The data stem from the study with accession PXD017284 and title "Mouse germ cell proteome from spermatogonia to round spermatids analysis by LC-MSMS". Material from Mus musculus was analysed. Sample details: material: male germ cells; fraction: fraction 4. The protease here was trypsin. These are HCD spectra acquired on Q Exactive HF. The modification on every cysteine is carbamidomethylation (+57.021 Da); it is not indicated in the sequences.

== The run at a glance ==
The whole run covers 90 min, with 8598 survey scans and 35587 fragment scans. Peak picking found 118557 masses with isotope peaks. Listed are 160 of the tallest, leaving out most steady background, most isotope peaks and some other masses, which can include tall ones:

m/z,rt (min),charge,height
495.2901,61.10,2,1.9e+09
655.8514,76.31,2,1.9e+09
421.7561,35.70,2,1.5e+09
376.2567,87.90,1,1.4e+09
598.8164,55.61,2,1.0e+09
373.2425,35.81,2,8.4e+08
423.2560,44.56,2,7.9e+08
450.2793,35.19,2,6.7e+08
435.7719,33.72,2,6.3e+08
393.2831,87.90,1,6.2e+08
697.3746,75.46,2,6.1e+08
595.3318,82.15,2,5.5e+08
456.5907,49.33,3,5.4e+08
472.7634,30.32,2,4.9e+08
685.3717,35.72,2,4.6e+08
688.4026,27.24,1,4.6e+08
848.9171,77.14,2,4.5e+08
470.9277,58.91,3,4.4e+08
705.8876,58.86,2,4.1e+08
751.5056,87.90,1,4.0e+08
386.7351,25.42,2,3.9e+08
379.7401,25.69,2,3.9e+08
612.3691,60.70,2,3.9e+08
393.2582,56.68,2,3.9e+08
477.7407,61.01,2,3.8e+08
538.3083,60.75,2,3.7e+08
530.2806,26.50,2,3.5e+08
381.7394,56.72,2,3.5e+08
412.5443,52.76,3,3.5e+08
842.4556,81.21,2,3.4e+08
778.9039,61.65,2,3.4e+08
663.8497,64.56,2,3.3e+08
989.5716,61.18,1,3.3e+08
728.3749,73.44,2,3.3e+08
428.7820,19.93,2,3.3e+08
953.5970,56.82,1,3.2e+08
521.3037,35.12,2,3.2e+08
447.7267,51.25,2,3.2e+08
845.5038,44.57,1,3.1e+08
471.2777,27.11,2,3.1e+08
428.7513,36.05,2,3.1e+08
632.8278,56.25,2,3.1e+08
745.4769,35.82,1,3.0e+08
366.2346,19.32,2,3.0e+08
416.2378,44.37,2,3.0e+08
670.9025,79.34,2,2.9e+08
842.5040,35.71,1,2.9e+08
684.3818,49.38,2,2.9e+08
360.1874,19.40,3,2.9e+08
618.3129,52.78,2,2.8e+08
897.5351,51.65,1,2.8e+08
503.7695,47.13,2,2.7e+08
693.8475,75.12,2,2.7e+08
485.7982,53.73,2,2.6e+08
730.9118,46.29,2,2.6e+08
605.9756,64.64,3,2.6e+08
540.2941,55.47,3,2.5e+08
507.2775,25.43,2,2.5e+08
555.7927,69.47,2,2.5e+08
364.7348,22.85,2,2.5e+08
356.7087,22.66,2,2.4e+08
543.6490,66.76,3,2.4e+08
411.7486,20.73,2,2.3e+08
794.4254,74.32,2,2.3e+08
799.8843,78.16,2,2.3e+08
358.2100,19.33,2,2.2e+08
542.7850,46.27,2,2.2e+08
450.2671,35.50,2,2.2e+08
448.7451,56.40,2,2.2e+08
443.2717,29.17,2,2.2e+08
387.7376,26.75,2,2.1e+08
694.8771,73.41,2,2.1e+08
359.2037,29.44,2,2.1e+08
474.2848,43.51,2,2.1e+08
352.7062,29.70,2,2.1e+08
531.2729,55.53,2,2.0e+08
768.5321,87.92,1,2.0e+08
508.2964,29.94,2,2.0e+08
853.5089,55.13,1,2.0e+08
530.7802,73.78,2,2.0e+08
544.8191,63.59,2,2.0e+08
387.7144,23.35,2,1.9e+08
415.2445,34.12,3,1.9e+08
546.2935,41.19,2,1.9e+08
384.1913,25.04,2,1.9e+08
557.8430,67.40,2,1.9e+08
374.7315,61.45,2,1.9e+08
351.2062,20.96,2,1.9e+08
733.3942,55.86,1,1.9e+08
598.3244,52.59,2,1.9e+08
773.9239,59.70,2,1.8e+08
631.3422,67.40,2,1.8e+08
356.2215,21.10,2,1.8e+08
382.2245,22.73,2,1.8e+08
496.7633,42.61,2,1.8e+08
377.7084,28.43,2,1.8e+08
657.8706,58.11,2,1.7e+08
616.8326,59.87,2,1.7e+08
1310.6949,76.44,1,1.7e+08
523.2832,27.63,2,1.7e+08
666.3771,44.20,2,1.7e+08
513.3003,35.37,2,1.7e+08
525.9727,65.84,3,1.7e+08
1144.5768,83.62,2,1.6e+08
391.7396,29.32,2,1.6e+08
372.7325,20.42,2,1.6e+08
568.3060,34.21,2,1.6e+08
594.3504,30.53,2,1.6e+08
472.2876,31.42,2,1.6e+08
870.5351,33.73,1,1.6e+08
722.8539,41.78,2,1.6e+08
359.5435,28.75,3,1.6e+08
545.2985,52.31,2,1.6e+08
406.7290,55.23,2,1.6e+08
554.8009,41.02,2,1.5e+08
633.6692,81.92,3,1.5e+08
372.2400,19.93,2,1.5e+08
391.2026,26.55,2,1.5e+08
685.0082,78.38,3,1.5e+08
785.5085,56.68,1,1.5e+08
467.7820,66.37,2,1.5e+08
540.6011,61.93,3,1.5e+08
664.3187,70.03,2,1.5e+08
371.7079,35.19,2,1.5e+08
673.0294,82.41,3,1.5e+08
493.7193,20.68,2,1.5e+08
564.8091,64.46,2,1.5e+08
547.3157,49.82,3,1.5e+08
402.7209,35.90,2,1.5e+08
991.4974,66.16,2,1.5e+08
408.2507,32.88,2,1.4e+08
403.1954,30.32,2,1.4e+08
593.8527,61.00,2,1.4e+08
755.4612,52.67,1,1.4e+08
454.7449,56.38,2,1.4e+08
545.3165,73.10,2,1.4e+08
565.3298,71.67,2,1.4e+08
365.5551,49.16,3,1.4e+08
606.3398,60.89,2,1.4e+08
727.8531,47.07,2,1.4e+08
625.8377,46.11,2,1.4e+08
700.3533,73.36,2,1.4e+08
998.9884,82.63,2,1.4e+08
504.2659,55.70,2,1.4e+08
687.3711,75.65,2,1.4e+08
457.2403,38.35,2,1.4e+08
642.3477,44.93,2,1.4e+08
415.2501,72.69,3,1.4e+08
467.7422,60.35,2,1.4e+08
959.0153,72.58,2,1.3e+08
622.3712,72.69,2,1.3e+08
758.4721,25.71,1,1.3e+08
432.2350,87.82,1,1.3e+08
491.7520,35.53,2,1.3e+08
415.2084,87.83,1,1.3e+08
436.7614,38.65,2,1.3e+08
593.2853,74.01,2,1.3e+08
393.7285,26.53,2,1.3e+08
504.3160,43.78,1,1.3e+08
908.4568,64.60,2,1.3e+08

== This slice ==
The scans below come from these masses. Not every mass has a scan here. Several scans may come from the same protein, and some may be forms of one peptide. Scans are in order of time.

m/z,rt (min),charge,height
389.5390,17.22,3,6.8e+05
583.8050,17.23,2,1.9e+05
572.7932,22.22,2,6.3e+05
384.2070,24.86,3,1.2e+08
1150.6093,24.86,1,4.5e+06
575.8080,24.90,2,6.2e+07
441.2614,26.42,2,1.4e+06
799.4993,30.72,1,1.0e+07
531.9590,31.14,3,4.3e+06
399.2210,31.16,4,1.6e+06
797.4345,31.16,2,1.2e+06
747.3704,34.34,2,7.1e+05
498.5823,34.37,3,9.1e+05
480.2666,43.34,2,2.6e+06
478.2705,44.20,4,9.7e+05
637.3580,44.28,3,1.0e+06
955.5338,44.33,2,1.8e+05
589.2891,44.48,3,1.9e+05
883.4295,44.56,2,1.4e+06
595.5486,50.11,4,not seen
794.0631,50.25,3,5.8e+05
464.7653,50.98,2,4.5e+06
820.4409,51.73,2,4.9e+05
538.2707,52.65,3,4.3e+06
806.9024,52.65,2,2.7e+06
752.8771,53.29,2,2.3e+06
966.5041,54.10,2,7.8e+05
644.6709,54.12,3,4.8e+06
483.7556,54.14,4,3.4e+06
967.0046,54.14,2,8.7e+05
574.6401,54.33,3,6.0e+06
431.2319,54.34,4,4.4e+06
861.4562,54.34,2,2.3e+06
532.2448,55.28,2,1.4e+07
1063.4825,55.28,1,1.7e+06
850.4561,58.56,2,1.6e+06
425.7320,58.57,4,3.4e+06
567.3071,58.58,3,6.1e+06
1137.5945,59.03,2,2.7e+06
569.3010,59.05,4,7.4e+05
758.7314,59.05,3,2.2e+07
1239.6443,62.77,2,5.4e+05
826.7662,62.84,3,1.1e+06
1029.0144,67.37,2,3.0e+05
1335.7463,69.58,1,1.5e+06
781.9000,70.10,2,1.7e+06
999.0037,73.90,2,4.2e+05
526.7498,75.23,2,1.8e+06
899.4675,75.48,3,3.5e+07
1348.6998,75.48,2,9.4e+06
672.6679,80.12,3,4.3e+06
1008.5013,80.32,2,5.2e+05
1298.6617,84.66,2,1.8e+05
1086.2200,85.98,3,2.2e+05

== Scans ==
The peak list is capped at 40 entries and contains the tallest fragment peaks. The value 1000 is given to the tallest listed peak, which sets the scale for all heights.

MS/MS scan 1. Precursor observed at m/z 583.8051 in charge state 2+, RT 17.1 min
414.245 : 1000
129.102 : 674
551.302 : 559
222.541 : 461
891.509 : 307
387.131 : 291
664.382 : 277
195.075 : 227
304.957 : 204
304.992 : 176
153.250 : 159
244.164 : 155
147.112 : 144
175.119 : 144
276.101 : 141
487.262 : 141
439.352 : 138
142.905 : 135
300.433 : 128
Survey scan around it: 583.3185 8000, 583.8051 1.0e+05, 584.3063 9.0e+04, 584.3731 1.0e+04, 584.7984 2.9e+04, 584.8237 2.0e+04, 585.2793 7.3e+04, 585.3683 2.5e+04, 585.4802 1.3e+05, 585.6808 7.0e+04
Possible sequences:
- QM[+15.9949]QVLHPAAR (near certain, 99%)
Protein: T-complex protein 1 subunit delta (Cct4, P80315)
Fragment ions: 175.119 y1, 414.245 y4, 551.302 y5, 664.382 y6, 891.509 y8, 276.101 b2, 387.131 b3-NH3

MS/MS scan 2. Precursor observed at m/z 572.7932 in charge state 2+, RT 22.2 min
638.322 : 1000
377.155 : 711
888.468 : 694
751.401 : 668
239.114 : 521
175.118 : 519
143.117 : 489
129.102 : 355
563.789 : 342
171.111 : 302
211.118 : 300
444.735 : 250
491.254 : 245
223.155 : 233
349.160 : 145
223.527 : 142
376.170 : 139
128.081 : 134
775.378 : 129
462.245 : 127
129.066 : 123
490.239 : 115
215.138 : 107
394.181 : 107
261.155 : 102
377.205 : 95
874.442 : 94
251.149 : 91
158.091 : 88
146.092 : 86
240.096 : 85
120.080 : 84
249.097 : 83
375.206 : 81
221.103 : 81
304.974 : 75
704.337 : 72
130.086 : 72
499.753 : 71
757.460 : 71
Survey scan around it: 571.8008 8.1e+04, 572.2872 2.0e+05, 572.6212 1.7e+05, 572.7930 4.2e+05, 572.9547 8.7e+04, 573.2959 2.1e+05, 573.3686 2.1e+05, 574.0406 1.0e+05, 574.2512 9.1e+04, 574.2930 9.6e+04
Possible sequences:
- QQHIFNTTR (near certain, 99%)
Protein: WD repeat-containing protein 62 (Wdr62, Q3U3T8)
Fragment ions: 175.118 y1, 491.254 y4, 638.322 y5, 751.401 y6, 888.468 y7, 444.735 y7²⁺, 394.181 b3, 158.091 y1-NH3, 239.114 b2-H2O, 240.096 b2-NH3, 376.170 b3-H2O, 377.155 b3-NH3, 490.239 b4-NH3, 563.789 precursor-H2O²⁺, 223.155 int HI-CO, 251.149 int HI, 120.080 imm. F

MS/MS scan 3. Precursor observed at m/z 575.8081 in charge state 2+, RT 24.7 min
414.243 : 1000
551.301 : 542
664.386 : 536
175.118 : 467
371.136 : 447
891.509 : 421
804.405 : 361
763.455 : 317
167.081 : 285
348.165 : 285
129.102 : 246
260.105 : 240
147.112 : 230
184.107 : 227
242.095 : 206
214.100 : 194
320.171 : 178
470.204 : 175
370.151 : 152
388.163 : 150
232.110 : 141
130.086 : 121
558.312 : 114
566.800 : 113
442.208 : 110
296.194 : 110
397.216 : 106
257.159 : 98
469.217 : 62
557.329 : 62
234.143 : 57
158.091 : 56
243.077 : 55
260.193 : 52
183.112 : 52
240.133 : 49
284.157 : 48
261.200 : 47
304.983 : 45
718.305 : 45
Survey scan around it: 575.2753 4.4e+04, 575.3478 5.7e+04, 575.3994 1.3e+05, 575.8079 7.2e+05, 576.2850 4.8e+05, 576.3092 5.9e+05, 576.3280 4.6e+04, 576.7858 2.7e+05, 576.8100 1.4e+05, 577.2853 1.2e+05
Against scan 1, the neutral mass is about 15.99 Da lighter. Shared peaks include that scan's y1, y4, y5, y6 and y8. Moved by the same mass: scan 1's b2 to 260.105.
Possible sequences:
- QMQVLHPAAR (near certain, 99%)
Protein: T-complex protein 1 subunit delta (Cct4, P80315)
Fragment ions: 175.118 y1, 414.243 y4, 551.301 y5, 664.386 y6, 763.455 y7, 891.509 y8, 260.105 b2, 388.163 b3, 158.091 y1-NH3, 397.216 y4-NH3, 242.095 b2-H2O, 243.077 b2-NH3, 370.151 b3-H2O, 371.136 b3-NH3, 469.217 b4-H2O, 470.204 b4-NH3, 232.110 a2, 566.800 precursor-H2O²⁺, 240.133 int PAA

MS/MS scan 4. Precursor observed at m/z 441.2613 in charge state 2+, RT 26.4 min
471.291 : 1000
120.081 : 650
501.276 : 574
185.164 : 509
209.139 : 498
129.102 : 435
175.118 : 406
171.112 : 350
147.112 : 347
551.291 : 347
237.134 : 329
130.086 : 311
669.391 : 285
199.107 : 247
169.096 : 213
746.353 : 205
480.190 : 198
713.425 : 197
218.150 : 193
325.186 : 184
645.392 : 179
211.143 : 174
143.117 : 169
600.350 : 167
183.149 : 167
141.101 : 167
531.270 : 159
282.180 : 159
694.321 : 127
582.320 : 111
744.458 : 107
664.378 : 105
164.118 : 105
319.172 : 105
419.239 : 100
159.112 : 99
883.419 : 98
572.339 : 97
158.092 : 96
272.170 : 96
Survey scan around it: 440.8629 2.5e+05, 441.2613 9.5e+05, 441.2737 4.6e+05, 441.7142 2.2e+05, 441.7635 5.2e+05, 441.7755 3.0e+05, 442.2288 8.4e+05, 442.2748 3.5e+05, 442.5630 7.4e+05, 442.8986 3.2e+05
Possible sequences:
- HVSLNLAK (near certain, 99%)
Protein: Outer kinetochore KNL1 complex subunit KNL1 (Knl1, Q66JQ7)
Fragment ions: 147.112 y1, 218.150 y2, 645.392 y6, 744.458 y7, 237.134 b2, 551.291 b5, 664.378 b6, 129.102 y1-H2O, 130.086 y1-NH3, 419.239 b4-H2O, 209.139 a2

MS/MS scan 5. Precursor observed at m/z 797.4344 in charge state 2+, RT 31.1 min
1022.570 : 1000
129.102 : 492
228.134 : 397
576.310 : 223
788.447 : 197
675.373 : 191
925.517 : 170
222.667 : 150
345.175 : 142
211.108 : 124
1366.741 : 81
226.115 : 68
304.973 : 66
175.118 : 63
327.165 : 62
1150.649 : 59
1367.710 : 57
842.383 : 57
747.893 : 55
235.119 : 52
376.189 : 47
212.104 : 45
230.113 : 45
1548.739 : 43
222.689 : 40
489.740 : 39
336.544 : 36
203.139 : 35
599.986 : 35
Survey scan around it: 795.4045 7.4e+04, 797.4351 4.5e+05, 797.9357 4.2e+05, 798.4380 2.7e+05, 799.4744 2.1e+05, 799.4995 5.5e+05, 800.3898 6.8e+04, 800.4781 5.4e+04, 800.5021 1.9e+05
Possible sequences:
- VQTDKPHLVSLGSGR (near certain, 99%)
Protein: Pleckstrin homology-like domain family B member 1 (Phldb1, Q6PDH0)
Fragment ions: 175.118 y1, 376.189 y4, 576.310 y6, 675.373 y7, 788.447 y8, 925.517 y9, 1022.570 y10, 1150.649 y11, 1366.741 y13, 747.893 y14²⁺, 228.134 b2, 211.108 b2-NH3, 230.113 int QT, 235.119 int PH, 327.165 int TDK-H2O, 345.175 int TDK

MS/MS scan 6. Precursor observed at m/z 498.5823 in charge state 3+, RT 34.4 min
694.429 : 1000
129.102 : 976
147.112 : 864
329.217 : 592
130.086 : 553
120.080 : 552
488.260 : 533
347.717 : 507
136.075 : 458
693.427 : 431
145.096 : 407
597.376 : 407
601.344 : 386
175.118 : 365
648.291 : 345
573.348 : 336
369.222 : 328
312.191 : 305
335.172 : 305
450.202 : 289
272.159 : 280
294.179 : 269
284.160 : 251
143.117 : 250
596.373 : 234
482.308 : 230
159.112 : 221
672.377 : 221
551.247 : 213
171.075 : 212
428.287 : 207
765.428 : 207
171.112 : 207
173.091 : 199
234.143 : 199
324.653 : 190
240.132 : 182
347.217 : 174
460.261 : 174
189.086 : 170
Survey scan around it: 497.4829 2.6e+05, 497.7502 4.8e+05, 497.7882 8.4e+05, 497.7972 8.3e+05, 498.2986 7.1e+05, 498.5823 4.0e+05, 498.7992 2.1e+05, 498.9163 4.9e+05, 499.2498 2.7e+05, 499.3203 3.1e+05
Possible sequences:
- SRPFIASSPTN[+0.9840]GMK (near certain, 98%)
Protein: Beta-mannosidase (Manba, Q8K2I4)
Fragment ions: 147.112 y1, 335.172 y3, 450.202 y4, 551.247 y5, 324.653 y6²⁺, 488.260 b4, 601.344 b5, 672.377 b6, 129.102 y1-H2O, 130.086 y1-NH3, 460.261 a4, 573.348 a5, 272.159 int IAS, 120.080 imm. F

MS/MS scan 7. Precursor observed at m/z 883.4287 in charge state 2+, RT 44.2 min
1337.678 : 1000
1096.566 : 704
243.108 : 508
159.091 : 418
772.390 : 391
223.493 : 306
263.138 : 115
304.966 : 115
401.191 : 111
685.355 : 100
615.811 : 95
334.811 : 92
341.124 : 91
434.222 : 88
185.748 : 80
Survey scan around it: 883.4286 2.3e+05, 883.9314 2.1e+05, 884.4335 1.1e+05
Possible sequences:
- AGNWPGSPQVSGPSPATR (very likely, 90%)
Protein: Mediator of RNA polymerase II transcription subunit 14 (Med14, A2ABV5)
Fragment ions: 685.355 y7, 772.390 y8, 1096.566 y11, 1337.678 y14, 243.108 b3, 159.091 imm. W

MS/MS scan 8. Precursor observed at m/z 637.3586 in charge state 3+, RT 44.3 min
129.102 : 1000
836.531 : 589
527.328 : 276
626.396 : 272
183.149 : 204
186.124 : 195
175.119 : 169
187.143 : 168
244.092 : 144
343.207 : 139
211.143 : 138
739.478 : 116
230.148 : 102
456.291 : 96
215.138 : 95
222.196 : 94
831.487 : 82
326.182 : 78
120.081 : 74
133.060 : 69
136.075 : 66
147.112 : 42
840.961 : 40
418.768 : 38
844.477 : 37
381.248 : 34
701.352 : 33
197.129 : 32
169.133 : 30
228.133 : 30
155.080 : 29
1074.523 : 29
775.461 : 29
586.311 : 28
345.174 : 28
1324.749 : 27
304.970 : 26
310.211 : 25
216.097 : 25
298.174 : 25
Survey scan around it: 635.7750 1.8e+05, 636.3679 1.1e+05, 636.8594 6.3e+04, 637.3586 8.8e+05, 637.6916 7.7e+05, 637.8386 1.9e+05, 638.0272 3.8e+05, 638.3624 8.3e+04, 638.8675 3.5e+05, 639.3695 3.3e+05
Possible sequences:
- TKDQLDSTGKPLVALPAR (near certain, 99%)
Protein: Transcription termination factor 2 (Ttf2, Q5NC05)
Fragment ions: 175.119 y1, 343.207 y3, 456.291 y4, 527.328 y5, 626.396 y6, 739.478 y7, 836.531 y8, 418.768 y8²⁺, 1324.749 y13, 840.961 y16²⁺, 230.148 b2, 345.174 b3, 586.311 b5, 326.182 y3-NH3, 183.149 int PL-CO, 186.124 int GK, 211.143 int PL, 216.097 int DQ-CO, 244.092 int DQ, 310.211 int PLV, 381.248 int PLVA

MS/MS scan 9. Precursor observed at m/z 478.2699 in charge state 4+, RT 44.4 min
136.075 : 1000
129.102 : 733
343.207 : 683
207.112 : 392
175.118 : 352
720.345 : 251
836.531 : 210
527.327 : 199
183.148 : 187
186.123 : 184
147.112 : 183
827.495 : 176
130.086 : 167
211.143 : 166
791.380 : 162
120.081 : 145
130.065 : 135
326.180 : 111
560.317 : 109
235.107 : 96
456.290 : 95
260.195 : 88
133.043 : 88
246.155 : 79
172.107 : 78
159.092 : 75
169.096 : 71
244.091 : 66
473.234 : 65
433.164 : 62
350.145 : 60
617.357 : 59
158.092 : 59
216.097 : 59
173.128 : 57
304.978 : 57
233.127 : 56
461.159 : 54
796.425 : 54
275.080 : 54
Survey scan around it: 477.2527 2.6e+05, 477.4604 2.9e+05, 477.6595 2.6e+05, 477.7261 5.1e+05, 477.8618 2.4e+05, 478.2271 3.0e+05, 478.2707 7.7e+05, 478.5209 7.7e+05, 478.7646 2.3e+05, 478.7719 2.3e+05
The same neutral mass as scan 8, at another charge and at about the same time. The peaks in common include scan 8's y1, y3, y4, y5 and y8.
Possible sequences:
- TKDQLDSTGKPLVALPAR (very likely, 90%)
Protein: Transcription termination factor 2 (Ttf2, Q5NC05)
Fragment ions: 175.118 y1, 246.155 y2, 343.207 y3, 172.107 y3²⁺, 456.290 y4, 527.327 y5, 836.531 y8, 473.234 b4, 158.092 y1-NH3, 326.180 y3-NH3

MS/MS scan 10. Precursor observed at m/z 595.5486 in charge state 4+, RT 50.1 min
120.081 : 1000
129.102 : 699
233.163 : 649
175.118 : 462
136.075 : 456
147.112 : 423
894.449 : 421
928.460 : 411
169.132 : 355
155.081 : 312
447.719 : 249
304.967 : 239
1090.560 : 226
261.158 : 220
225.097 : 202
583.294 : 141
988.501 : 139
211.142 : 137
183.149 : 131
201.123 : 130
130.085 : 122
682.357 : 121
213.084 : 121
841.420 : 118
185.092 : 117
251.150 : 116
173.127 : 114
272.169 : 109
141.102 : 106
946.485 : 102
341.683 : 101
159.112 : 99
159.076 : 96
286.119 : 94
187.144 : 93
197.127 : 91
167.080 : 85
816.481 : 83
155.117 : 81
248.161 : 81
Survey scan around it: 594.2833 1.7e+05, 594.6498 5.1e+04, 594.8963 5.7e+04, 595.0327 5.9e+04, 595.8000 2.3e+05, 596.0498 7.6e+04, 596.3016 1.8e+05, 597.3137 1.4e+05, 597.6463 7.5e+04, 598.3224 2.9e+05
Possible sequences:
- LPGMSPANPSLHSPVPDVSHSPR (very likely, 90%)
Protein: Mediator of RNA polymerase II transcription subunit 14 (Med14, A2ABV5)
Fragment ions: 175.118 y1, 272.169 y2, 682.357 y6, 341.683 y6²⁺, 894.449 y8, 447.719 y8²⁺, 1090.560 y10, 211.142 b2, 583.294 b6, 183.149 a2, 286.119 int PGM

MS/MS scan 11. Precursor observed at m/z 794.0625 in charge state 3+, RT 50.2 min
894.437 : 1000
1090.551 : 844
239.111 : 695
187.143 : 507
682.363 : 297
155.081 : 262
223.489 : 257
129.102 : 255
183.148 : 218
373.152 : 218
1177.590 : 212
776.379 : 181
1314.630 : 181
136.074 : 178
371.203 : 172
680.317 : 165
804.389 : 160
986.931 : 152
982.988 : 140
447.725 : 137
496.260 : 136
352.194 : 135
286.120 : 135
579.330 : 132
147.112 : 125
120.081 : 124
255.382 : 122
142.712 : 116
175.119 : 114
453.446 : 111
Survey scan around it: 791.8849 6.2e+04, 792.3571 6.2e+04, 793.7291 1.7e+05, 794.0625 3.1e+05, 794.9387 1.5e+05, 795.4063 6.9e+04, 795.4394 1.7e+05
Possible sequences:
- LPGMSPANPSLHSPVPDVSHSPR isolated at M+1 (very likely, 90%)
Protein: Mediator of RNA polymerase II transcription subunit 14 (Med14, A2ABV5)
Fragment ions: 175.119 y1, 496.260 y4, 682.363 y6, 894.437 y8, 447.725 y8²⁺, 1090.551 y10, 1177.590 y11, 1314.630 y12, 183.148 a2, 155.081 int PG, 286.120 int PGM, 373.152 int PGMS

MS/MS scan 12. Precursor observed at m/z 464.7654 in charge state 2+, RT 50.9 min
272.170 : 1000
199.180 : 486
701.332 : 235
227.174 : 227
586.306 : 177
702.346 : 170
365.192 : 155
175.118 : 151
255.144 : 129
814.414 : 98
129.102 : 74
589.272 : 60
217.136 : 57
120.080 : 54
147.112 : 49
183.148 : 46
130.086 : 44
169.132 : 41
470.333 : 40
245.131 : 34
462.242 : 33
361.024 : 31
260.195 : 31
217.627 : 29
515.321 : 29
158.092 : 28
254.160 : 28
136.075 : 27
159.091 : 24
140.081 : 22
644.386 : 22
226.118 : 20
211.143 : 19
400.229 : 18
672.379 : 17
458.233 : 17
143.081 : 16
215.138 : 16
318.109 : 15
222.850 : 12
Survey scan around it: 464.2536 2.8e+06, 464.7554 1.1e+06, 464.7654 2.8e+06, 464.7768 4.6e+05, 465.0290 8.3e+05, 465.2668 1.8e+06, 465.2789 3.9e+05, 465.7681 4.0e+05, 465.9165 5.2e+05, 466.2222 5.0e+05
Possible sequences: no peptide assigned

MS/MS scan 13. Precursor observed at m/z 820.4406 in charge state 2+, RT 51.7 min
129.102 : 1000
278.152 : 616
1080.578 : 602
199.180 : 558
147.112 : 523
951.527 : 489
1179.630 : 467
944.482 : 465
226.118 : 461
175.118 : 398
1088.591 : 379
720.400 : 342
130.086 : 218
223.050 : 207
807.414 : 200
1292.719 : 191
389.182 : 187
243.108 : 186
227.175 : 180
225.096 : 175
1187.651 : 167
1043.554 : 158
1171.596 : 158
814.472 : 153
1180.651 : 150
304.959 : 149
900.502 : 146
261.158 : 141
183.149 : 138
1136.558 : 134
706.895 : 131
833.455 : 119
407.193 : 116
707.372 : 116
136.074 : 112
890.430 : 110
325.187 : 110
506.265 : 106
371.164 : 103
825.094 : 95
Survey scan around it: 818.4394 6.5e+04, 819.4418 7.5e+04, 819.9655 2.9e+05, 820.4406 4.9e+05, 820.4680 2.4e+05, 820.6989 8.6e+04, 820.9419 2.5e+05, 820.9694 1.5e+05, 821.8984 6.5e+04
Possible sequences:
- LLNQQVHSLTVEMK (near certain, 99%)
Protein: Uveal autoantigen with coiled-coil domains and ankyrin repeats (Uaca, Q8CGB3)
Fragment ions: 147.112 y1, 278.152 y2, 407.193 y3, 506.265 y4, 720.400 y6, 807.414 y7, 944.482 y8, 1043.554 y9, 1171.596 y10, 707.372 y12²⁺, 227.175 b2, 833.455 b7, 129.102 y1-H2O, 130.086 y1-NH3, 389.182 y3-H2O, 199.180 a2, 371.164 int NQQ
Likely co-fragmented peptide: KAFLVEHNLVLAER [z=2] - 175.118 y1, 814.472 y7, 951.527 y8, 1080.578 y9, 1292.719 y11

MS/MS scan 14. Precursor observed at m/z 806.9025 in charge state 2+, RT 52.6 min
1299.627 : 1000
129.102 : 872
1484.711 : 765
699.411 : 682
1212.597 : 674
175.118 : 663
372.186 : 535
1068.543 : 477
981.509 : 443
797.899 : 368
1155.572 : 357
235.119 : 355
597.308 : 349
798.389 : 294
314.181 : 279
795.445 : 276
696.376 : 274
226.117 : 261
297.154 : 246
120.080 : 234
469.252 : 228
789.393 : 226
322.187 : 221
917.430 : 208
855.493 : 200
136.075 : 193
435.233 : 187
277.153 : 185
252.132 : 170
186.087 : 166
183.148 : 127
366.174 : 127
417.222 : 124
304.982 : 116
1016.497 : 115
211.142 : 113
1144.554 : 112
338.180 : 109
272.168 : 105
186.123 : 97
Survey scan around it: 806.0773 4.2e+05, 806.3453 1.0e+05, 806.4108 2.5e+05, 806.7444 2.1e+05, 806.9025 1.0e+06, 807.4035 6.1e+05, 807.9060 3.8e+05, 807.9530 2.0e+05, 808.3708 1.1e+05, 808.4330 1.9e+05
Possible sequences:
- KGQSGSSGEVVQFFR (near certain, 99%)
Protein: Putative RNA polymerase II subunit B1 CTD phosphatase Rpap2 (Rpap2, Q8VC34)
Fragment ions: 175.118 y1, 322.187 y2, 469.252 y3, 597.308 y4, 696.376 y5, 795.445 y6, 981.509 y8, 1068.543 y9, 1155.572 y10, 1212.597 y11, 1299.627 y12, 1484.711 y14, 186.123 b2, 314.181 b3, 917.430 b10, 1016.497 b11, 1144.554 b12, 297.154 b3-NH3, 797.899 precursor-H2O²⁺, 798.389 precursor-NH3²⁺, 186.087 int GQ, 120.080 imm. F

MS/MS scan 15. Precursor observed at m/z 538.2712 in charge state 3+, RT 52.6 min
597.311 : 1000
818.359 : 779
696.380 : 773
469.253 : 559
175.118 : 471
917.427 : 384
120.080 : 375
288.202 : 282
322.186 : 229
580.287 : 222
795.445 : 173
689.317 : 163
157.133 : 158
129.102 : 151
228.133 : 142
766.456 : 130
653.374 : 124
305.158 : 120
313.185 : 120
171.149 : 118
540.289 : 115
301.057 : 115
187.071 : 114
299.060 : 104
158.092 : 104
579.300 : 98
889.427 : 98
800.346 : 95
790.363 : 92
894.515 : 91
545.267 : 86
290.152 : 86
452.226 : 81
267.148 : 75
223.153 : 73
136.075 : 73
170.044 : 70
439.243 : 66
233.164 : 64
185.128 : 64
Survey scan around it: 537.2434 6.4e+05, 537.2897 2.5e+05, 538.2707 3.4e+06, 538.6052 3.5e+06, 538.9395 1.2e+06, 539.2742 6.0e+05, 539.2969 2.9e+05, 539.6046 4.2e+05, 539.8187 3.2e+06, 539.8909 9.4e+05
Same neutral mass as scan 14, in a different charge state and at about the same time. Recurring here: scan 14's b10, y1, y2, y3, y4, y5 and y6.
Possible sequences:
- KGQSGSSGEVVQFFR (near certain, 99%)
Protein: Putative RNA polymerase II subunit B1 CTD phosphatase Rpap2 (Rpap2, Q8VC34)
Fragment ions: 175.118 y1, 322.186 y2, 469.253 y3, 597.311 y4, 696.380 y5, 795.445 y6, 545.267 b6, 689.317 b8, 818.359 b9, 917.427 b10, 158.092 y1-NH3, 305.158 y2-NH3, 452.226 y3-NH3, 579.300 y4-H2O, 580.287 y4-NH3, 800.346 b9-H2O, 790.363 a9, 889.427 a10, 187.071 int GE, 228.133 int VQ, 120.080 imm. F

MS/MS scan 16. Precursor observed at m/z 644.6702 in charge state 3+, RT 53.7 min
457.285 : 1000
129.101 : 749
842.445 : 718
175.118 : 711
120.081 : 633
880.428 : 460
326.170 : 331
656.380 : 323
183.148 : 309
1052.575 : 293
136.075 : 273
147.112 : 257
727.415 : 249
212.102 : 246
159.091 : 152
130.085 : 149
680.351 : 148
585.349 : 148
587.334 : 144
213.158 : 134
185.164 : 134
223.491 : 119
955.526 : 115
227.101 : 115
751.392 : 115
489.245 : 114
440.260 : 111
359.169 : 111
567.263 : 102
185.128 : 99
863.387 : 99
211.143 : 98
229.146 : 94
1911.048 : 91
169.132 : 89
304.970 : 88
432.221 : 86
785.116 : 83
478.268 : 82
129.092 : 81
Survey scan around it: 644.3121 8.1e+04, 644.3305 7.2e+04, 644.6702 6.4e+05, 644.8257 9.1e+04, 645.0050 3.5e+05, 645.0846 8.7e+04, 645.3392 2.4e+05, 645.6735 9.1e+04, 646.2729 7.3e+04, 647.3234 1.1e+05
Possible sequences:
- NPFAHLAEPLDAAQPGKR (near certain, 99%)
Protein: Cytoplasmic aconitate hydratase (Aco1, P28271)
Fragment ions: 175.118 y1, 457.285 y4, 229.146 y4²⁺, 585.349 y5, 656.380 y6, 727.415 y7, 842.445 y8, 955.526 y9, 478.268 y9²⁺, 1052.575 y10, 212.102 b2, 359.169 b3, 567.263 b5, 680.351 b6, 751.392 b7, 880.428 b8, 489.245 b9²⁺, 440.260 y4-NH3, 183.148 int PL-CO, 185.128 int LA, 211.143 int PL, 227.101 int EP, 326.170 int PLD, 120.081 imm. F

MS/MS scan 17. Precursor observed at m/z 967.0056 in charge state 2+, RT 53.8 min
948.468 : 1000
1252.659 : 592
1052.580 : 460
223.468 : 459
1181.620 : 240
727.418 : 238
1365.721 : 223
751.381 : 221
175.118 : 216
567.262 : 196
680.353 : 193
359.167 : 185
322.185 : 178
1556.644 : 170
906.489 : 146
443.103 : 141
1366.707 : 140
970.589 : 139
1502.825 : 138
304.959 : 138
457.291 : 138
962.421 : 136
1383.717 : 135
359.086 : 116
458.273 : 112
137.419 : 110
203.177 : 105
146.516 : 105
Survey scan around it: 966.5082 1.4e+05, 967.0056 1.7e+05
Possible sequences:
- NPFAHLAEPLDAAQPGKR isolated at M+1 (near certain, 99%)
Protein: Cytoplasmic aconitate hydratase (Aco1, P28271)
Fragment ions: 175.118 y1, 457.291 y4, 727.418 y7, 1052.580 y10, 1181.620 y11, 1252.659 y12, 1502.825 y14, 359.167 b3, 567.262 b5, 680.353 b6, 751.381 b7, 322.185 int AHL

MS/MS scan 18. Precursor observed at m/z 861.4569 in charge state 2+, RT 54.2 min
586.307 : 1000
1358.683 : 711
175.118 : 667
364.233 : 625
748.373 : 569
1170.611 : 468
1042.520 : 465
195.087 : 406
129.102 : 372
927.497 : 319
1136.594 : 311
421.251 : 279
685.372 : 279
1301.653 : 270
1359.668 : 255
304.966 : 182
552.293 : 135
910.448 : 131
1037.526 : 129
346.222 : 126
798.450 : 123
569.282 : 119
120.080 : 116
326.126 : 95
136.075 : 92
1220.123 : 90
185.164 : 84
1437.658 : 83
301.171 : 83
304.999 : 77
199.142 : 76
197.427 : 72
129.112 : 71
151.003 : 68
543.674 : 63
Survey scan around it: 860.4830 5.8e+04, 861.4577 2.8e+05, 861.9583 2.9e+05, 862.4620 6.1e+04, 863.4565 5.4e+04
Possible sequences:
- LLHGMKDEIVPWQR (near certain, 99%)
Protein: Palmitoyl-protein thioesterase ABHD10, mitochondrial (Abhd10, Q6PE15)
Fragment ions: 175.118 y1, 586.307 y4, 685.372 y5, 798.450 y6, 927.497 y7, 1042.520 y8, 1170.611 y9, 1301.653 y10, 1358.683 y11, 748.373 y12²⁺, 364.233 b3, 421.251 b4, 552.293 b5, 1037.526 b9, 1136.594 b10, 569.282 y4-NH3, 346.222 b3-H2O, 195.087 int HG, 326.126 int HGM, 129.112 imm. R

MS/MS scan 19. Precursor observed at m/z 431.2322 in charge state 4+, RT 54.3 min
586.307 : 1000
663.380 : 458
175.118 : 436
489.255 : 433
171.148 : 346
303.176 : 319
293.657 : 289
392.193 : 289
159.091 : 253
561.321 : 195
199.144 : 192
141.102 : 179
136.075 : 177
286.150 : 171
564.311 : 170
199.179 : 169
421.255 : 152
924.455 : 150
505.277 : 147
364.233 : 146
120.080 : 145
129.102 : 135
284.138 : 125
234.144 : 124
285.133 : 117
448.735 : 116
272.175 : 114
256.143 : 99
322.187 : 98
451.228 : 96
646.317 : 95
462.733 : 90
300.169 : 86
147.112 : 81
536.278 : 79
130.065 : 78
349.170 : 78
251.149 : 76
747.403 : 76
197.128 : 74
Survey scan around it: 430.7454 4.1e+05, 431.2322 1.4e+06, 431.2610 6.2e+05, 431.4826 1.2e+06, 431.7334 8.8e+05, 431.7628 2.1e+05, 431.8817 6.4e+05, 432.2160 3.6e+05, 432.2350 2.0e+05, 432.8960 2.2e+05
Same neutral mass as scan 18, at another charge and at about the same time. Shared peaks include scan 18's b3, b4, y1 and y4.
Possible sequences:
- LLHGMKDEIVPWQR (near certain, 99%)
Protein: Palmitoyl-protein thioesterase ABHD10, mitochondrial (Abhd10, Q6PE15)
Fragment ions: 175.118 y1, 303.176 y2, 489.255 y3, 586.307 y4, 293.657 y4²⁺, 364.233 b3, 421.255 b4, 924.455 b8, 462.733 b8²⁺, 286.150 y2-NH3, 199.179 a2, 197.128 int VP, 251.149 int LH, 256.143 int PW-CO, 284.138 int PW, 159.091 imm. W

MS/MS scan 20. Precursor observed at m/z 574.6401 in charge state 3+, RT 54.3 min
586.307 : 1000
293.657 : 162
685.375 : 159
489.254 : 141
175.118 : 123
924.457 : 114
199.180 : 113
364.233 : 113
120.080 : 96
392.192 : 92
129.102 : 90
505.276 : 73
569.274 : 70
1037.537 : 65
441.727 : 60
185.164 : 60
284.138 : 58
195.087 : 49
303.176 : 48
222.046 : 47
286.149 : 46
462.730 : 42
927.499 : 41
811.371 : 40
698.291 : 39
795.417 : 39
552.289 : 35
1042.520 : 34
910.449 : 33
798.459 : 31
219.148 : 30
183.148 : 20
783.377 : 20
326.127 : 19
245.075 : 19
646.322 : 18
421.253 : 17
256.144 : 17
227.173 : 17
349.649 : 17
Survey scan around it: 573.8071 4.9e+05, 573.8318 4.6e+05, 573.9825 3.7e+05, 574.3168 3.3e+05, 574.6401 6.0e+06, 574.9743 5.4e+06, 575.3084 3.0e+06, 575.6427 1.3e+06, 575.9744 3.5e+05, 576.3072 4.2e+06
The same neutral mass as scan 18, in a different charge state and at about the same time. Recurring here: that scan's b5, b9, y1, y4, y5, y6, y7 and y8.
Possible sequences:
- LLHGMKDEIVPWQR (near certain, 99%)
Protein: Palmitoyl-protein thioesterase ABHD10, mitochondrial (Abhd10, Q6PE15)
Fragment ions: 175.118 y1, 303.176 y2, 489.254 y3, 586.307 y4, 293.657 y4²⁺, 685.375 y5, 798.459 y6, 927.499 y7, 1042.520 y8, 227.173 b2, 364.233 b3, 421.253 b4, 552.289 b5, 795.417 b7, 924.457 b8, 462.730 b8²⁺, 1037.537 b9, 286.149 y2-NH3, 569.274 y4-NH3, 199.180 a2, 195.087 int HG, 245.075 int DE, 256.144 int PW-CO, 284.138 int PW, 326.127 int HGM

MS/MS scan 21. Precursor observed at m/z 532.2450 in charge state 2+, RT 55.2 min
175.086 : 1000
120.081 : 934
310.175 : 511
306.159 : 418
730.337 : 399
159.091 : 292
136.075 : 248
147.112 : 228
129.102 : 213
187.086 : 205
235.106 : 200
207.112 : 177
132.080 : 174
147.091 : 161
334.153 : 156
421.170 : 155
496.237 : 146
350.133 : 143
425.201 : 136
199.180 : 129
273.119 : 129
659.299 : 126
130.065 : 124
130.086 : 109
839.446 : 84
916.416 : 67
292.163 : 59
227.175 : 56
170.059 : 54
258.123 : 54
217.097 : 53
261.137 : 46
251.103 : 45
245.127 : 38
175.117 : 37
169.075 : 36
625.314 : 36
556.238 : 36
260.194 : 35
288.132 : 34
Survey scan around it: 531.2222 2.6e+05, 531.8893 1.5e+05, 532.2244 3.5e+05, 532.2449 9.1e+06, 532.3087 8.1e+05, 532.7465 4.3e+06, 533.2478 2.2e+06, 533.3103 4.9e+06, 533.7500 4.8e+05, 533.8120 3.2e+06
Possible sequences:
- FWAYADYK (near certain, 99%)
Protein: HSPB1-associated protein 1 (Hspbap1, Q8BK58)
Fragment ions: 147.112 y1, 310.175 y2, 425.201 y3, 496.237 y4, 659.299 y5, 730.337 y6, 916.416 y7, 334.153 b2, 129.102 y1-H2O, 130.086 y1-NH3, 292.163 y2-H2O, 306.159 a2, 207.112 int AY-CO, 235.106 int AY, 258.123 int WA, 350.133 int YAD, 421.170 int AYAD, 120.081 imm. F, 136.075 imm. Y, 159.091 imm. W

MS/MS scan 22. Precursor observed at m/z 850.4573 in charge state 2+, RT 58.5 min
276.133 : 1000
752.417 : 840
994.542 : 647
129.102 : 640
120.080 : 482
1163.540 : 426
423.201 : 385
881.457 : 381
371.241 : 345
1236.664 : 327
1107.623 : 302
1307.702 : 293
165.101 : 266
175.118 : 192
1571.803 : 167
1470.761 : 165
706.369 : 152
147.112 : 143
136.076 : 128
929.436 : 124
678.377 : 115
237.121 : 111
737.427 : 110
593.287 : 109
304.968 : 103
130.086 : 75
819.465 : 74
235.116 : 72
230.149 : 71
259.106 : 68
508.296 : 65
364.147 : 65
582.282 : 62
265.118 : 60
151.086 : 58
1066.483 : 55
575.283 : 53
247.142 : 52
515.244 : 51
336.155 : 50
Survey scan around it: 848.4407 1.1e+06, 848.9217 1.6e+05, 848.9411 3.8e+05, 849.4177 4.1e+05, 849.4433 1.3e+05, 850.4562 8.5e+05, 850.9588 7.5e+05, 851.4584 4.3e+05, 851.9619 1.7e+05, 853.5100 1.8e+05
Possible sequences:
- KTYAEILEPFHPVR (near certain, 99%)
Protein: NADH dehydrogenase [ubiquinone] 1 subunit C2 (Ndufc2, Q9CQ54)
Fragment ions: 175.118 y1, 371.241 y3, 508.296 y4, 752.417 y6, 881.457 y7, 994.542 y8, 1107.623 y9, 1236.664 y10, 1307.702 y11, 1470.761 y12, 1571.803 y13, 230.149 b2, 593.287 b5, 706.369 b6, 819.465 b7, 575.283 b5-H2O, 678.377 a6, 235.116 int HP, 237.121 int TY-CO, 265.118 int TY, 336.155 int TYA, 364.147 int YAE, 120.080 imm. F, 136.076 imm. Y

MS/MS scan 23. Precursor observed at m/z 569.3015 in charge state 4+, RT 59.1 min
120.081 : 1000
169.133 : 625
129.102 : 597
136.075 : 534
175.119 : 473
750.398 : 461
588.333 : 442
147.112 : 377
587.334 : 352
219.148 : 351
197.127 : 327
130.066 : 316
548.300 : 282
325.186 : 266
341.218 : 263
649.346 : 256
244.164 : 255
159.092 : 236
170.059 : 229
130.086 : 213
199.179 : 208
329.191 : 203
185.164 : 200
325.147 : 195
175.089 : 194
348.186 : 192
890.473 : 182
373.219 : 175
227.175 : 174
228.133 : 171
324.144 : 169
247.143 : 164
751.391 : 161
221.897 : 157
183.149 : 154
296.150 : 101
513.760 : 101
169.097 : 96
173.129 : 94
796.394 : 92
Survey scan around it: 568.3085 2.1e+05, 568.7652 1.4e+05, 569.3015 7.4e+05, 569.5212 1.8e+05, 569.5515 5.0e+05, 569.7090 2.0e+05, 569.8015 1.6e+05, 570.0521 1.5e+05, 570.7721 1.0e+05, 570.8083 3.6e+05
Possible sequences:
- PVQLSDRETLLNSATTSLNSK (very likely, 90%)
Protein: T-complex protein 1 subunit delta (Cct4, P80315)
Fragment ions: 147.112 y1, 348.186 y3, 548.300 y5, 649.346 y6, 750.398 y7, 197.127 b2, 325.186 b3, 513.760 b9²⁺, 129.102 y1-H2O, 130.086 y1-NH3, 169.133 a2, 341.218 int VQL

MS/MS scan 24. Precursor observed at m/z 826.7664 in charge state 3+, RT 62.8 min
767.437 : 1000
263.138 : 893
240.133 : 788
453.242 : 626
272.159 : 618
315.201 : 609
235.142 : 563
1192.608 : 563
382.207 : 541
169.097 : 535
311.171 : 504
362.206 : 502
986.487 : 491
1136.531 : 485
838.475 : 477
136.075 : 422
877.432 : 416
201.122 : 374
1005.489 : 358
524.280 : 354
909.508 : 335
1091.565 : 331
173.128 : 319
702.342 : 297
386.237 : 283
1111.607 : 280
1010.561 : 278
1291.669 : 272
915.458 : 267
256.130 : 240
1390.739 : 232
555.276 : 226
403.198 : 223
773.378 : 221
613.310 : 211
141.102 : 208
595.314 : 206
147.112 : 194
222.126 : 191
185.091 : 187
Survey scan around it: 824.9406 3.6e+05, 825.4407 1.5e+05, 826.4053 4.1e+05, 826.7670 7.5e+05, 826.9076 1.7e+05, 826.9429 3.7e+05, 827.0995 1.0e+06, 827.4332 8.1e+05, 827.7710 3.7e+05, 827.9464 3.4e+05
Possible sequences:
- LADPSAFAAAAPAAAATTAAPAAAAAPAK (very likely, 90%)
Protein: Large ribosomal subunit protein uL10 (Rplp0, P14869)
Fragment ions: 147.112 y1, 315.201 y3, 386.237 y4, 767.437 y9, 838.475 y10, 909.508 y11, 1010.561 y12, 1111.607 y13, 555.276 b6, 702.342 b7, 773.378 b8, 915.458 b10, 986.487 b11, 201.122 y2-NH3, 272.159 a3, 240.133 int AAP, 256.130 int PSA, 311.171 int AAAP, 382.207 int PAAAA, 403.198 int PSAF, 453.242 int PAAAAA

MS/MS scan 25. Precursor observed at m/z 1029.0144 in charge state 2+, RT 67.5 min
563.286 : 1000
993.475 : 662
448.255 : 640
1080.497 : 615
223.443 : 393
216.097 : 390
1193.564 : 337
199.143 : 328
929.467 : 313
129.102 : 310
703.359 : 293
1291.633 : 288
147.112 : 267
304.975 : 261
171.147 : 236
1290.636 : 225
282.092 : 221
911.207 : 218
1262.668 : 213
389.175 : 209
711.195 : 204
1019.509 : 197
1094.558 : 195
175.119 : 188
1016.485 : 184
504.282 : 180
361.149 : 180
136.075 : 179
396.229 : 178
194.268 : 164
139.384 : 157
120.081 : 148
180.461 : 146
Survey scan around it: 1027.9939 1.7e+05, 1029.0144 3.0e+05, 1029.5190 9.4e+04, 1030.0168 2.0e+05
Possible sequences:
- VVSQYSSLLSPM[+15.9949]SVN[+0.9840]AVMK (very likely, 85%)
Protein: T-complex protein 1 subunit delta (Cct4, P80315)
Fragment ions: 147.112 y1, 448.255 y4, 563.286 y5, 993.475 y9, 1080.497 y10, 199.143 b2, 129.102 y1-H2O, 929.467 y9-CH4SO, 1290.636 b12-H2O, 1291.633 b12-NH3, 171.147 a2, 216.097 int SQ, 136.075 imm. Y

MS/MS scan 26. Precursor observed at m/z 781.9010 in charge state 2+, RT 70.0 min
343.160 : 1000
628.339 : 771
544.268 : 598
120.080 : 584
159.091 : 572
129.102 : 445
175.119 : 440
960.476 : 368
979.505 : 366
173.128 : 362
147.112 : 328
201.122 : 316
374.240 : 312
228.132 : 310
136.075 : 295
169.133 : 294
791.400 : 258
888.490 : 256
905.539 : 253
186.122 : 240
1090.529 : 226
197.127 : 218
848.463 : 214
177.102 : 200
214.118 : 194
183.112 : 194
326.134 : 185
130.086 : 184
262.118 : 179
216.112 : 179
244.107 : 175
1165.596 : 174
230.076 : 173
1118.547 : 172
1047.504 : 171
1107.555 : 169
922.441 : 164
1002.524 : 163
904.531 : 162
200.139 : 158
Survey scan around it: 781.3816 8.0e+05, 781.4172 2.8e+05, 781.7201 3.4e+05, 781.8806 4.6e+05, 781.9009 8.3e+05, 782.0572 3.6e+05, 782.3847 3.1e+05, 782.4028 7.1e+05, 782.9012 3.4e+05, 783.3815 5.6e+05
Possible sequences:
- LNDLQMNNFVNLK (near certain, 99%)
Protein: RNA helicase (Ddx43, D3Z6P9)
Fragment ions: 147.112 y1, 374.240 y3, 848.463 y7, 979.505 y8, 1107.555 y9, 228.132 b2, 343.160 b3, 129.102 y1-H2O, 130.086 y1-NH3, 1090.529 y9-NH3, 326.134 b3-NH3, 200.139 a2, 120.080 imm. F

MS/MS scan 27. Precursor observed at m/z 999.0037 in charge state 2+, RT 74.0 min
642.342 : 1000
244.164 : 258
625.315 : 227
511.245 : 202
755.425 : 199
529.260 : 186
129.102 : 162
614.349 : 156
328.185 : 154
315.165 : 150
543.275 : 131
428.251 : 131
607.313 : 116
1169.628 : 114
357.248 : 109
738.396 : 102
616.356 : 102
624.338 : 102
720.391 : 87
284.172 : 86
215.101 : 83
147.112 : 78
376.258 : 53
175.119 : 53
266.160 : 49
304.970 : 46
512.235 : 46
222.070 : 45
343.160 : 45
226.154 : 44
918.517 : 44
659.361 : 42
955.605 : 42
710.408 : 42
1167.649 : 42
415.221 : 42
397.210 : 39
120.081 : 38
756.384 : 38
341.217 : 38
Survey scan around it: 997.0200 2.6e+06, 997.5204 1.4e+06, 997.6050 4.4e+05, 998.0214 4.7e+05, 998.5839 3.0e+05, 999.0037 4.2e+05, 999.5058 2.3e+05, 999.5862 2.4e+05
Possible sequences:
- KNDIENILNWNVMQHK isolated at M+1 (likely, 70%)
Protein: Cytoplasmic aconitate hydratase (Aco1, P28271), if the peptide is right
Fragment ions: 147.112 y1, 284.172 y2, 543.275 y4, 642.342 y5, 756.384 y6, 129.102 y1-H2O, 266.160 y2-H2O, 625.315 y5-NH3, 341.217 int NIL, 343.160 int NDI

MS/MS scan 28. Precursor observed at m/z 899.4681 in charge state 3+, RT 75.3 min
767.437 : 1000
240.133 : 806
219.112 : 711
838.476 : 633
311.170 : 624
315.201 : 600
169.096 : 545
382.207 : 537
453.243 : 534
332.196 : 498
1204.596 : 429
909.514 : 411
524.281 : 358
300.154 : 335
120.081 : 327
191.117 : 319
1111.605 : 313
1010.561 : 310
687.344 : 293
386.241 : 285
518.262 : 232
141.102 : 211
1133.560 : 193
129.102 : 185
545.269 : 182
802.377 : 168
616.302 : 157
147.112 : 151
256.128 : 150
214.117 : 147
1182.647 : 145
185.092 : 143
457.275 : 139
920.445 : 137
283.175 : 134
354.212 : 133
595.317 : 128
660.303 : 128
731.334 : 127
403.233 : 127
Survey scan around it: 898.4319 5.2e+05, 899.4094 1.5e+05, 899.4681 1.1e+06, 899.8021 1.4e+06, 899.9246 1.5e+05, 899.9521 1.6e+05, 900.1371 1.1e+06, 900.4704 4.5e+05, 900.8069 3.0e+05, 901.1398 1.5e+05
Against scan 24, the neutral mass is about 218.11 Da heavier. Recurring here: that scan's y1, y3, y4, y9, y10, y11, y12 and y13. Shifted by that mass: that scan's b7 to 920.445 (b9 here), b10 to 1133.560 (b12 here), b11 to 1204.596 (b13 here).
Possible sequences:
- AFLADPSAFAAAAPAAAATTAAPAAAAAPAK (near certain, 99%)
Protein: Large ribosomal subunit protein uL10 (Rplp0, P14869)
Fragment ions: 147.112 y1, 315.201 y3, 386.241 y4, 457.275 y5, 767.437 y9, 838.476 y10, 909.514 y11, 1010.561 y12, 1111.605 y13, 1182.647 y14, 219.112 b2, 332.196 b3, 403.233 b4, 518.262 b5, 920.445 b9, 1133.560 b12, 1204.596 b13, 129.102 y1-H2O, 191.117 a2, 141.102 int AP-CO, 169.096 int AP, 185.092 int PS, 214.117 int AAA, 240.133 int AAP, 256.128 int PSA, 300.154 int LAD, 311.170 int AAAP, 382.207 int PAAAA, 453.243 int PAAAAA, 545.269 int PSAFAA, 120.081 imm. F

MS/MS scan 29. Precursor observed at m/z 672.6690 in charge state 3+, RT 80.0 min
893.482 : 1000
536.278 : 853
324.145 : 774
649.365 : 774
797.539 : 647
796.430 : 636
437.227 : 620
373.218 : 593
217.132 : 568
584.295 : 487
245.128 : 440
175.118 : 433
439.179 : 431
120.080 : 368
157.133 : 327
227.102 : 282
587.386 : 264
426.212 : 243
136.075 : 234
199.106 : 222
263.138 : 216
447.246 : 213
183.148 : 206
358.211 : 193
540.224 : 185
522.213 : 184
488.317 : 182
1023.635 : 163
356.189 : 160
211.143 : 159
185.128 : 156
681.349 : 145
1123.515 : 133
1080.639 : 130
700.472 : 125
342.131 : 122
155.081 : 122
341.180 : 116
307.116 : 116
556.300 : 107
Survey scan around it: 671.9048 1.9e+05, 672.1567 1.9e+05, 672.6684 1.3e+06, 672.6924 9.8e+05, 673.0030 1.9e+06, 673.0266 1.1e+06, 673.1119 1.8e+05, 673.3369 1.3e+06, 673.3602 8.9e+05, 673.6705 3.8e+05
Possible sequences:
- WHLFPPEDTPFLYPTR (near certain, 99%)
Protein: HSPB1-associated protein 1 (Hspbap1, Q8BK58)
Fragment ions: 175.118 y1, 373.218 y3, 536.278 y4, 649.365 y5, 796.430 y6, 893.482 y7, 447.246 y7²⁺, 324.145 b2, 437.227 b3, 584.295 b4, 681.349 b5, 341.180 b5²⁺, 1123.515 b9, 356.189 y3-NH3, 556.300 a4, 199.106 int TP, 217.132 int FP-CO, 227.102 int PE, 245.128 int FP, 358.211 int LFP, 439.179 int PPED, 540.224 int PPEDT, 120.080 imm. F, 136.075 imm. Y
Likely co-fragmented peptide: ALGGASGGYTTGPEPLVSLLR [z=3] - 185.128 b2, 488.317 y4, 587.386 y5, 700.472 y6, 1080.639 y10

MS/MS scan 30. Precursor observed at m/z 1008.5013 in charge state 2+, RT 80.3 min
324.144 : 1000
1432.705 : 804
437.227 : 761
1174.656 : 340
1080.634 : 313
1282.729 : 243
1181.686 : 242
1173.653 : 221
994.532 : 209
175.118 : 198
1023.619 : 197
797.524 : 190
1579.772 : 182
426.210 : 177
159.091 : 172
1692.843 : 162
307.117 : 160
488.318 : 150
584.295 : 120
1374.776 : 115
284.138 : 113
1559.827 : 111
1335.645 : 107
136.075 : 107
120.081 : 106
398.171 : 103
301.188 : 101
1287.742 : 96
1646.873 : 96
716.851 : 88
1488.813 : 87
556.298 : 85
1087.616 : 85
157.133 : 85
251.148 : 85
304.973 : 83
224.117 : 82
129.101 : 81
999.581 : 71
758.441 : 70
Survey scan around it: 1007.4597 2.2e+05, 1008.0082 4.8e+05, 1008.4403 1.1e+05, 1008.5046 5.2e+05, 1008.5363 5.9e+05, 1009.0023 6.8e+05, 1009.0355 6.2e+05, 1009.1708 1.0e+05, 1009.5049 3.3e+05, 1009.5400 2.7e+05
The same neutral mass as scan 29, in a different charge state and at about the same time. The peaks in common include scan 29's b2, b3, b4 and y1.
Possible sequences:
- WHLFPPEDTPFLYPTR (very likely, 90%)
Protein: HSPB1-associated protein 1 (Hspbap1, Q8BK58)
Fragment ions: 175.118 y1, 994.532 y8, 1335.645 y11, 1432.705 y12, 716.851 y12²⁺, 1579.772 y13, 1692.843 y14, 324.144 b2, 437.227 b3, 584.295 b4, 556.298 a4, 251.148 int HL, 120.081 imm. F, 136.075 imm. Y, 159.091 imm. W

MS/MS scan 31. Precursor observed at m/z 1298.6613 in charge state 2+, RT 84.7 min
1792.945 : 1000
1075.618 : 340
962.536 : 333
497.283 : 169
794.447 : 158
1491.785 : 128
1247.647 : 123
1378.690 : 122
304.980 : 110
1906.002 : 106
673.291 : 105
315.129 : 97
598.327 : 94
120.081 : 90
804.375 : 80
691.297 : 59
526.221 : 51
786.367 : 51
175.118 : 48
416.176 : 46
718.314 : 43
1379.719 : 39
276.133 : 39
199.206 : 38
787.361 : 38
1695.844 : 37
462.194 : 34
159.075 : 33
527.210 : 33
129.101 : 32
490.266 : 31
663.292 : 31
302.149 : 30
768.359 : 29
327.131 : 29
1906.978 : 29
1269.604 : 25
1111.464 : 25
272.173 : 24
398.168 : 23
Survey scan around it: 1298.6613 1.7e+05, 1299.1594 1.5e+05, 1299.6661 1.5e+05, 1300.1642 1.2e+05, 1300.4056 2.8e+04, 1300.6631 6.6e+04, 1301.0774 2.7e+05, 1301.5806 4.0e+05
Possible sequences:
- TGAN[+0.9840]AQFLPGFLMGDLPAPVTPQPR (very likely, 95%)
Protein: Nucleoporin NUP35 (Nup35, Q8R4R6)
Fragment ions: 175.118 y1, 272.173 y2, 497.283 y4, 598.327 y5, 794.447 y7, 962.536 y9, 1075.618 y10, 1247.647 y12, 1378.690 y13, 1491.785 y14, 1792.945 y17, 1906.002 y18, 159.075 b2, 416.176 b5, 691.297 b7, 804.375 b8, 327.131 b4-H2O, 398.168 b5-H2O, 526.221 b6-H2O, 527.210 b6-NH3, 673.291 b7-H2O, 786.367 b8-H2O, 787.361 b8-NH3, 276.133 int QF, 302.149 int PGF, 315.129 int N[+0.9840]AQ, 462.194 int N[+0.9840]AQF, 120.081 imm. F

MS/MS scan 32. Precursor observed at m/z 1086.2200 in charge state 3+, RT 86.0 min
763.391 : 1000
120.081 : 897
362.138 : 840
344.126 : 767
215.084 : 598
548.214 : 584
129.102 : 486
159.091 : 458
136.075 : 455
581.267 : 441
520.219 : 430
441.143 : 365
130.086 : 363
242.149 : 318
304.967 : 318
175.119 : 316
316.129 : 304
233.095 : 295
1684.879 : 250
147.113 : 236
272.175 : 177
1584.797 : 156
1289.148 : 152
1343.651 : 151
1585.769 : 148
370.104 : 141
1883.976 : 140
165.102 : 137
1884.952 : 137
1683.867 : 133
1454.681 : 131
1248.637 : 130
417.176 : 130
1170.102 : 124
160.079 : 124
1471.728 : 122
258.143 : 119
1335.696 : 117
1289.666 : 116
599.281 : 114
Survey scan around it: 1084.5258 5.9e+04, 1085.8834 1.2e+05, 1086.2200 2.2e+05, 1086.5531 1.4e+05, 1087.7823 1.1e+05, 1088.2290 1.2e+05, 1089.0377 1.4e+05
Possible sequences:
- MTEWIQQNNILSIVLQDSLHQPQYVEK isolated at M+2 (very likely, 85%)
Protein: Ubiquitin carboxyl-terminal hydrolase 9Y (Usp9y, F8VPU6)
Fragment ions: 147.113 y1, 763.391 y6, 1343.651 y11, 1471.728 y12, 1584.797 y13, 1683.867 y14, 1883.976 y16, 233.095 b2, 362.138 b3, 548.214 b4, 129.102 y1-H2O, 130.086 y1-NH3, 258.143 y2-H2O, 1454.681 y12-NH3, 1289.148 y22-NH3²⁺, 215.084 b2-H2O, 344.126 b3-H2O, 520.219 a4, 242.149 int IQ, 316.129 int EW, 417.176 int TEW, 136.075 imm. Y, 159.091 imm. W, 1684.879 y14+i

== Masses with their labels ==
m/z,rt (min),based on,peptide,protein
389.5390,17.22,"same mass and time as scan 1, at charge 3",QM[+15.9949]QVLHPAAR,Cct4
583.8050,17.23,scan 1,QM[+15.9949]QVLHPAAR,Cct4
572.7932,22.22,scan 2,QQHIFNTTR,Wdr62
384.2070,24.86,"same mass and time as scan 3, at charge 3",QMQVLHPAAR,Cct4
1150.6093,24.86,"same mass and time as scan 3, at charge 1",QMQVLHPAAR,Cct4
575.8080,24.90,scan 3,QMQVLHPAAR,Cct4
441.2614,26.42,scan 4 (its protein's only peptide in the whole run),HVSLNLAK,Knl1 (rests on one peptide)
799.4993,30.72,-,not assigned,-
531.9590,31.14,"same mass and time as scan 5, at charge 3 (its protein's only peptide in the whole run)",VQTDKPHLVSLGSGR,Phldb1 (rests on one peptide)
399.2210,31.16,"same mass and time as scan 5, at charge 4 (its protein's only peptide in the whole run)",VQTDKPHLVSLGSGR,Phldb1 (rests on one peptide)
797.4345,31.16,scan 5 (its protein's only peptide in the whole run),VQTDKPHLVSLGSGR,Phldb1 (rests on one peptide)
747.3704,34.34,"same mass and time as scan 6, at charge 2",SRPFIASSPTN[+0.9840]GMK,Manba
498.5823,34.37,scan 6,SRPFIASSPTN[+0.9840]GMK,Manba
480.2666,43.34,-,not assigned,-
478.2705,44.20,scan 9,TKDQLDSTGKPLVALPAR,Ttf2
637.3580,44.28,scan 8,TKDQLDSTGKPLVALPAR,Ttf2
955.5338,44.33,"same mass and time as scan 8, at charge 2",TKDQLDSTGKPLVALPAR,Ttf2
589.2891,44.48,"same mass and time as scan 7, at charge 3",AGNWPGSPQVSGPSPATR,Med14
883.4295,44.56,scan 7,AGNWPGSPQVSGPSPATR,Med14
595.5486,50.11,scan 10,LPGMSPANPSLHSPVPDVSHSPR,Med14
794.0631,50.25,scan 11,LPGMSPANPSLHSPVPDVSHSPR isolated at M+1,Med14
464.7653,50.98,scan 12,not assigned,-
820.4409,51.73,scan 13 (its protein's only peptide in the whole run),LLNQQVHSLTVEMK,Uaca (rests on one peptide)
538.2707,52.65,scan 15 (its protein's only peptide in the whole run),KGQSGSSGEVVQFFR,Rpap2 (rests on one peptide)
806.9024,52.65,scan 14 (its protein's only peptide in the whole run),KGQSGSSGEVVQFFR,Rpap2 (rests on one peptide)
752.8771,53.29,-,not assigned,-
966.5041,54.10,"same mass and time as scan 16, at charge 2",NPFAHLAEPLDAAQPGKR,Aco1
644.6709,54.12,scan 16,NPFAHLAEPLDAAQPGKR,Aco1
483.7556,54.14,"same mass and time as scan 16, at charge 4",NPFAHLAEPLDAAQPGKR,Aco1
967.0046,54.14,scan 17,NPFAHLAEPLDAAQPGKR isolated at M+1,Aco1
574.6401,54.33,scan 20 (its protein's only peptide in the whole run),LLHGMKDEIVPWQR,Abhd10 (rests on one peptide)
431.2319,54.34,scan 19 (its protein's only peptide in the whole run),LLHGMKDEIVPWQR,Abhd10 (rests on one peptide)
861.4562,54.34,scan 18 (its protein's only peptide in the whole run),LLHGMKDEIVPWQR,Abhd10 (rests on one peptide)
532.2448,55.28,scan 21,FWAYADYK,Hspbap1
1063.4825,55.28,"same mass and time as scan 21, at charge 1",FWAYADYK,Hspbap1
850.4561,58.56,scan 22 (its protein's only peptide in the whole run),KTYAEILEPFHPVR,Ndufc2 (rests on one peptide)
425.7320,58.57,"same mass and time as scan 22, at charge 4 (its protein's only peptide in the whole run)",KTYAEILEPFHPVR,Ndufc2 (rests on one peptide)
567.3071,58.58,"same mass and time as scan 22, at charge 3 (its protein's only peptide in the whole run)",KTYAEILEPFHPVR,Ndufc2 (rests on one peptide)
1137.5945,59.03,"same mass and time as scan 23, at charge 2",PVQLSDRETLLNSATTSLNSK,Cct4
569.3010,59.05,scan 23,PVQLSDRETLLNSATTSLNSK,Cct4
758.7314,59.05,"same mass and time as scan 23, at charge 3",PVQLSDRETLLNSATTSLNSK,Cct4
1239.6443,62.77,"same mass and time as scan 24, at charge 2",LADPSAFAAAAPAAAATTAAPAAAAAPAK,Rplp0
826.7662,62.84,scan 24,LADPSAFAAAAPAAAATTAAPAAAAAPAK,Rplp0
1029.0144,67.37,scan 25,VVSQYSSLLSPM[+15.9949]SVN[+0.9840]AVMK,Cct4
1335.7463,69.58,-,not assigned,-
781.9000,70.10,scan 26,LNDLQMNNFVNLK,Ddx43
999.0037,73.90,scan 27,KNDIENILNWNVMQHK isolated at M+1 (uncertain),"Aco1, if the peptide is right"
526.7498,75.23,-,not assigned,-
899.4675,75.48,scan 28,AFLADPSAFAAAAPAAAATTAAPAAAAAPAK,Rplp0
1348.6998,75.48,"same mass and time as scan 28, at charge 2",AFLADPSAFAAAAPAAAATTAAPAAAAAPAK,Rplp0
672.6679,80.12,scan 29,WHLFPPEDTPFLYPTR,Hspbap1
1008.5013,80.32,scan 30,WHLFPPEDTPFLYPTR,Hspbap1
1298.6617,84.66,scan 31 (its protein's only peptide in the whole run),TGAN[+0.9840]AQFLPGFLMGDLPAPVTPQPR,Nup35 (rests on one peptide)
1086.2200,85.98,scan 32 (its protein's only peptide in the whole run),MTEWIQQNNILSIVLQDSLHQPQYVEK isolated at M+2,Usp9y (rests on one peptide)

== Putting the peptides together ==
- Scans 1, 3, 23 and 25: 3 peptides of T-complex protein 1 subunit delta (Cct4, P80315). These scans cover residues 80-89 and 154-193 of its 539 residues.
- Scans 7, 10 and 11: 2 peptides of Mediator of RNA polymerase II transcription subunit 14 (Med14, A2ABV5). These scans cover residues 1111-1151 of its 1459 residues.
- Scans 21, 29 and 30: 2 peptides of HSPB1-associated protein 1 (Hspbap1, Q8BK58). These scans cover residues 123-130 and 193-208 of its 483 residues.
- Scans 24 and 28: 2 peptides of Large ribosomal subunit protein uL10 (Rplp0, P14869). These scans cover residues 267-297 of its 317 residues.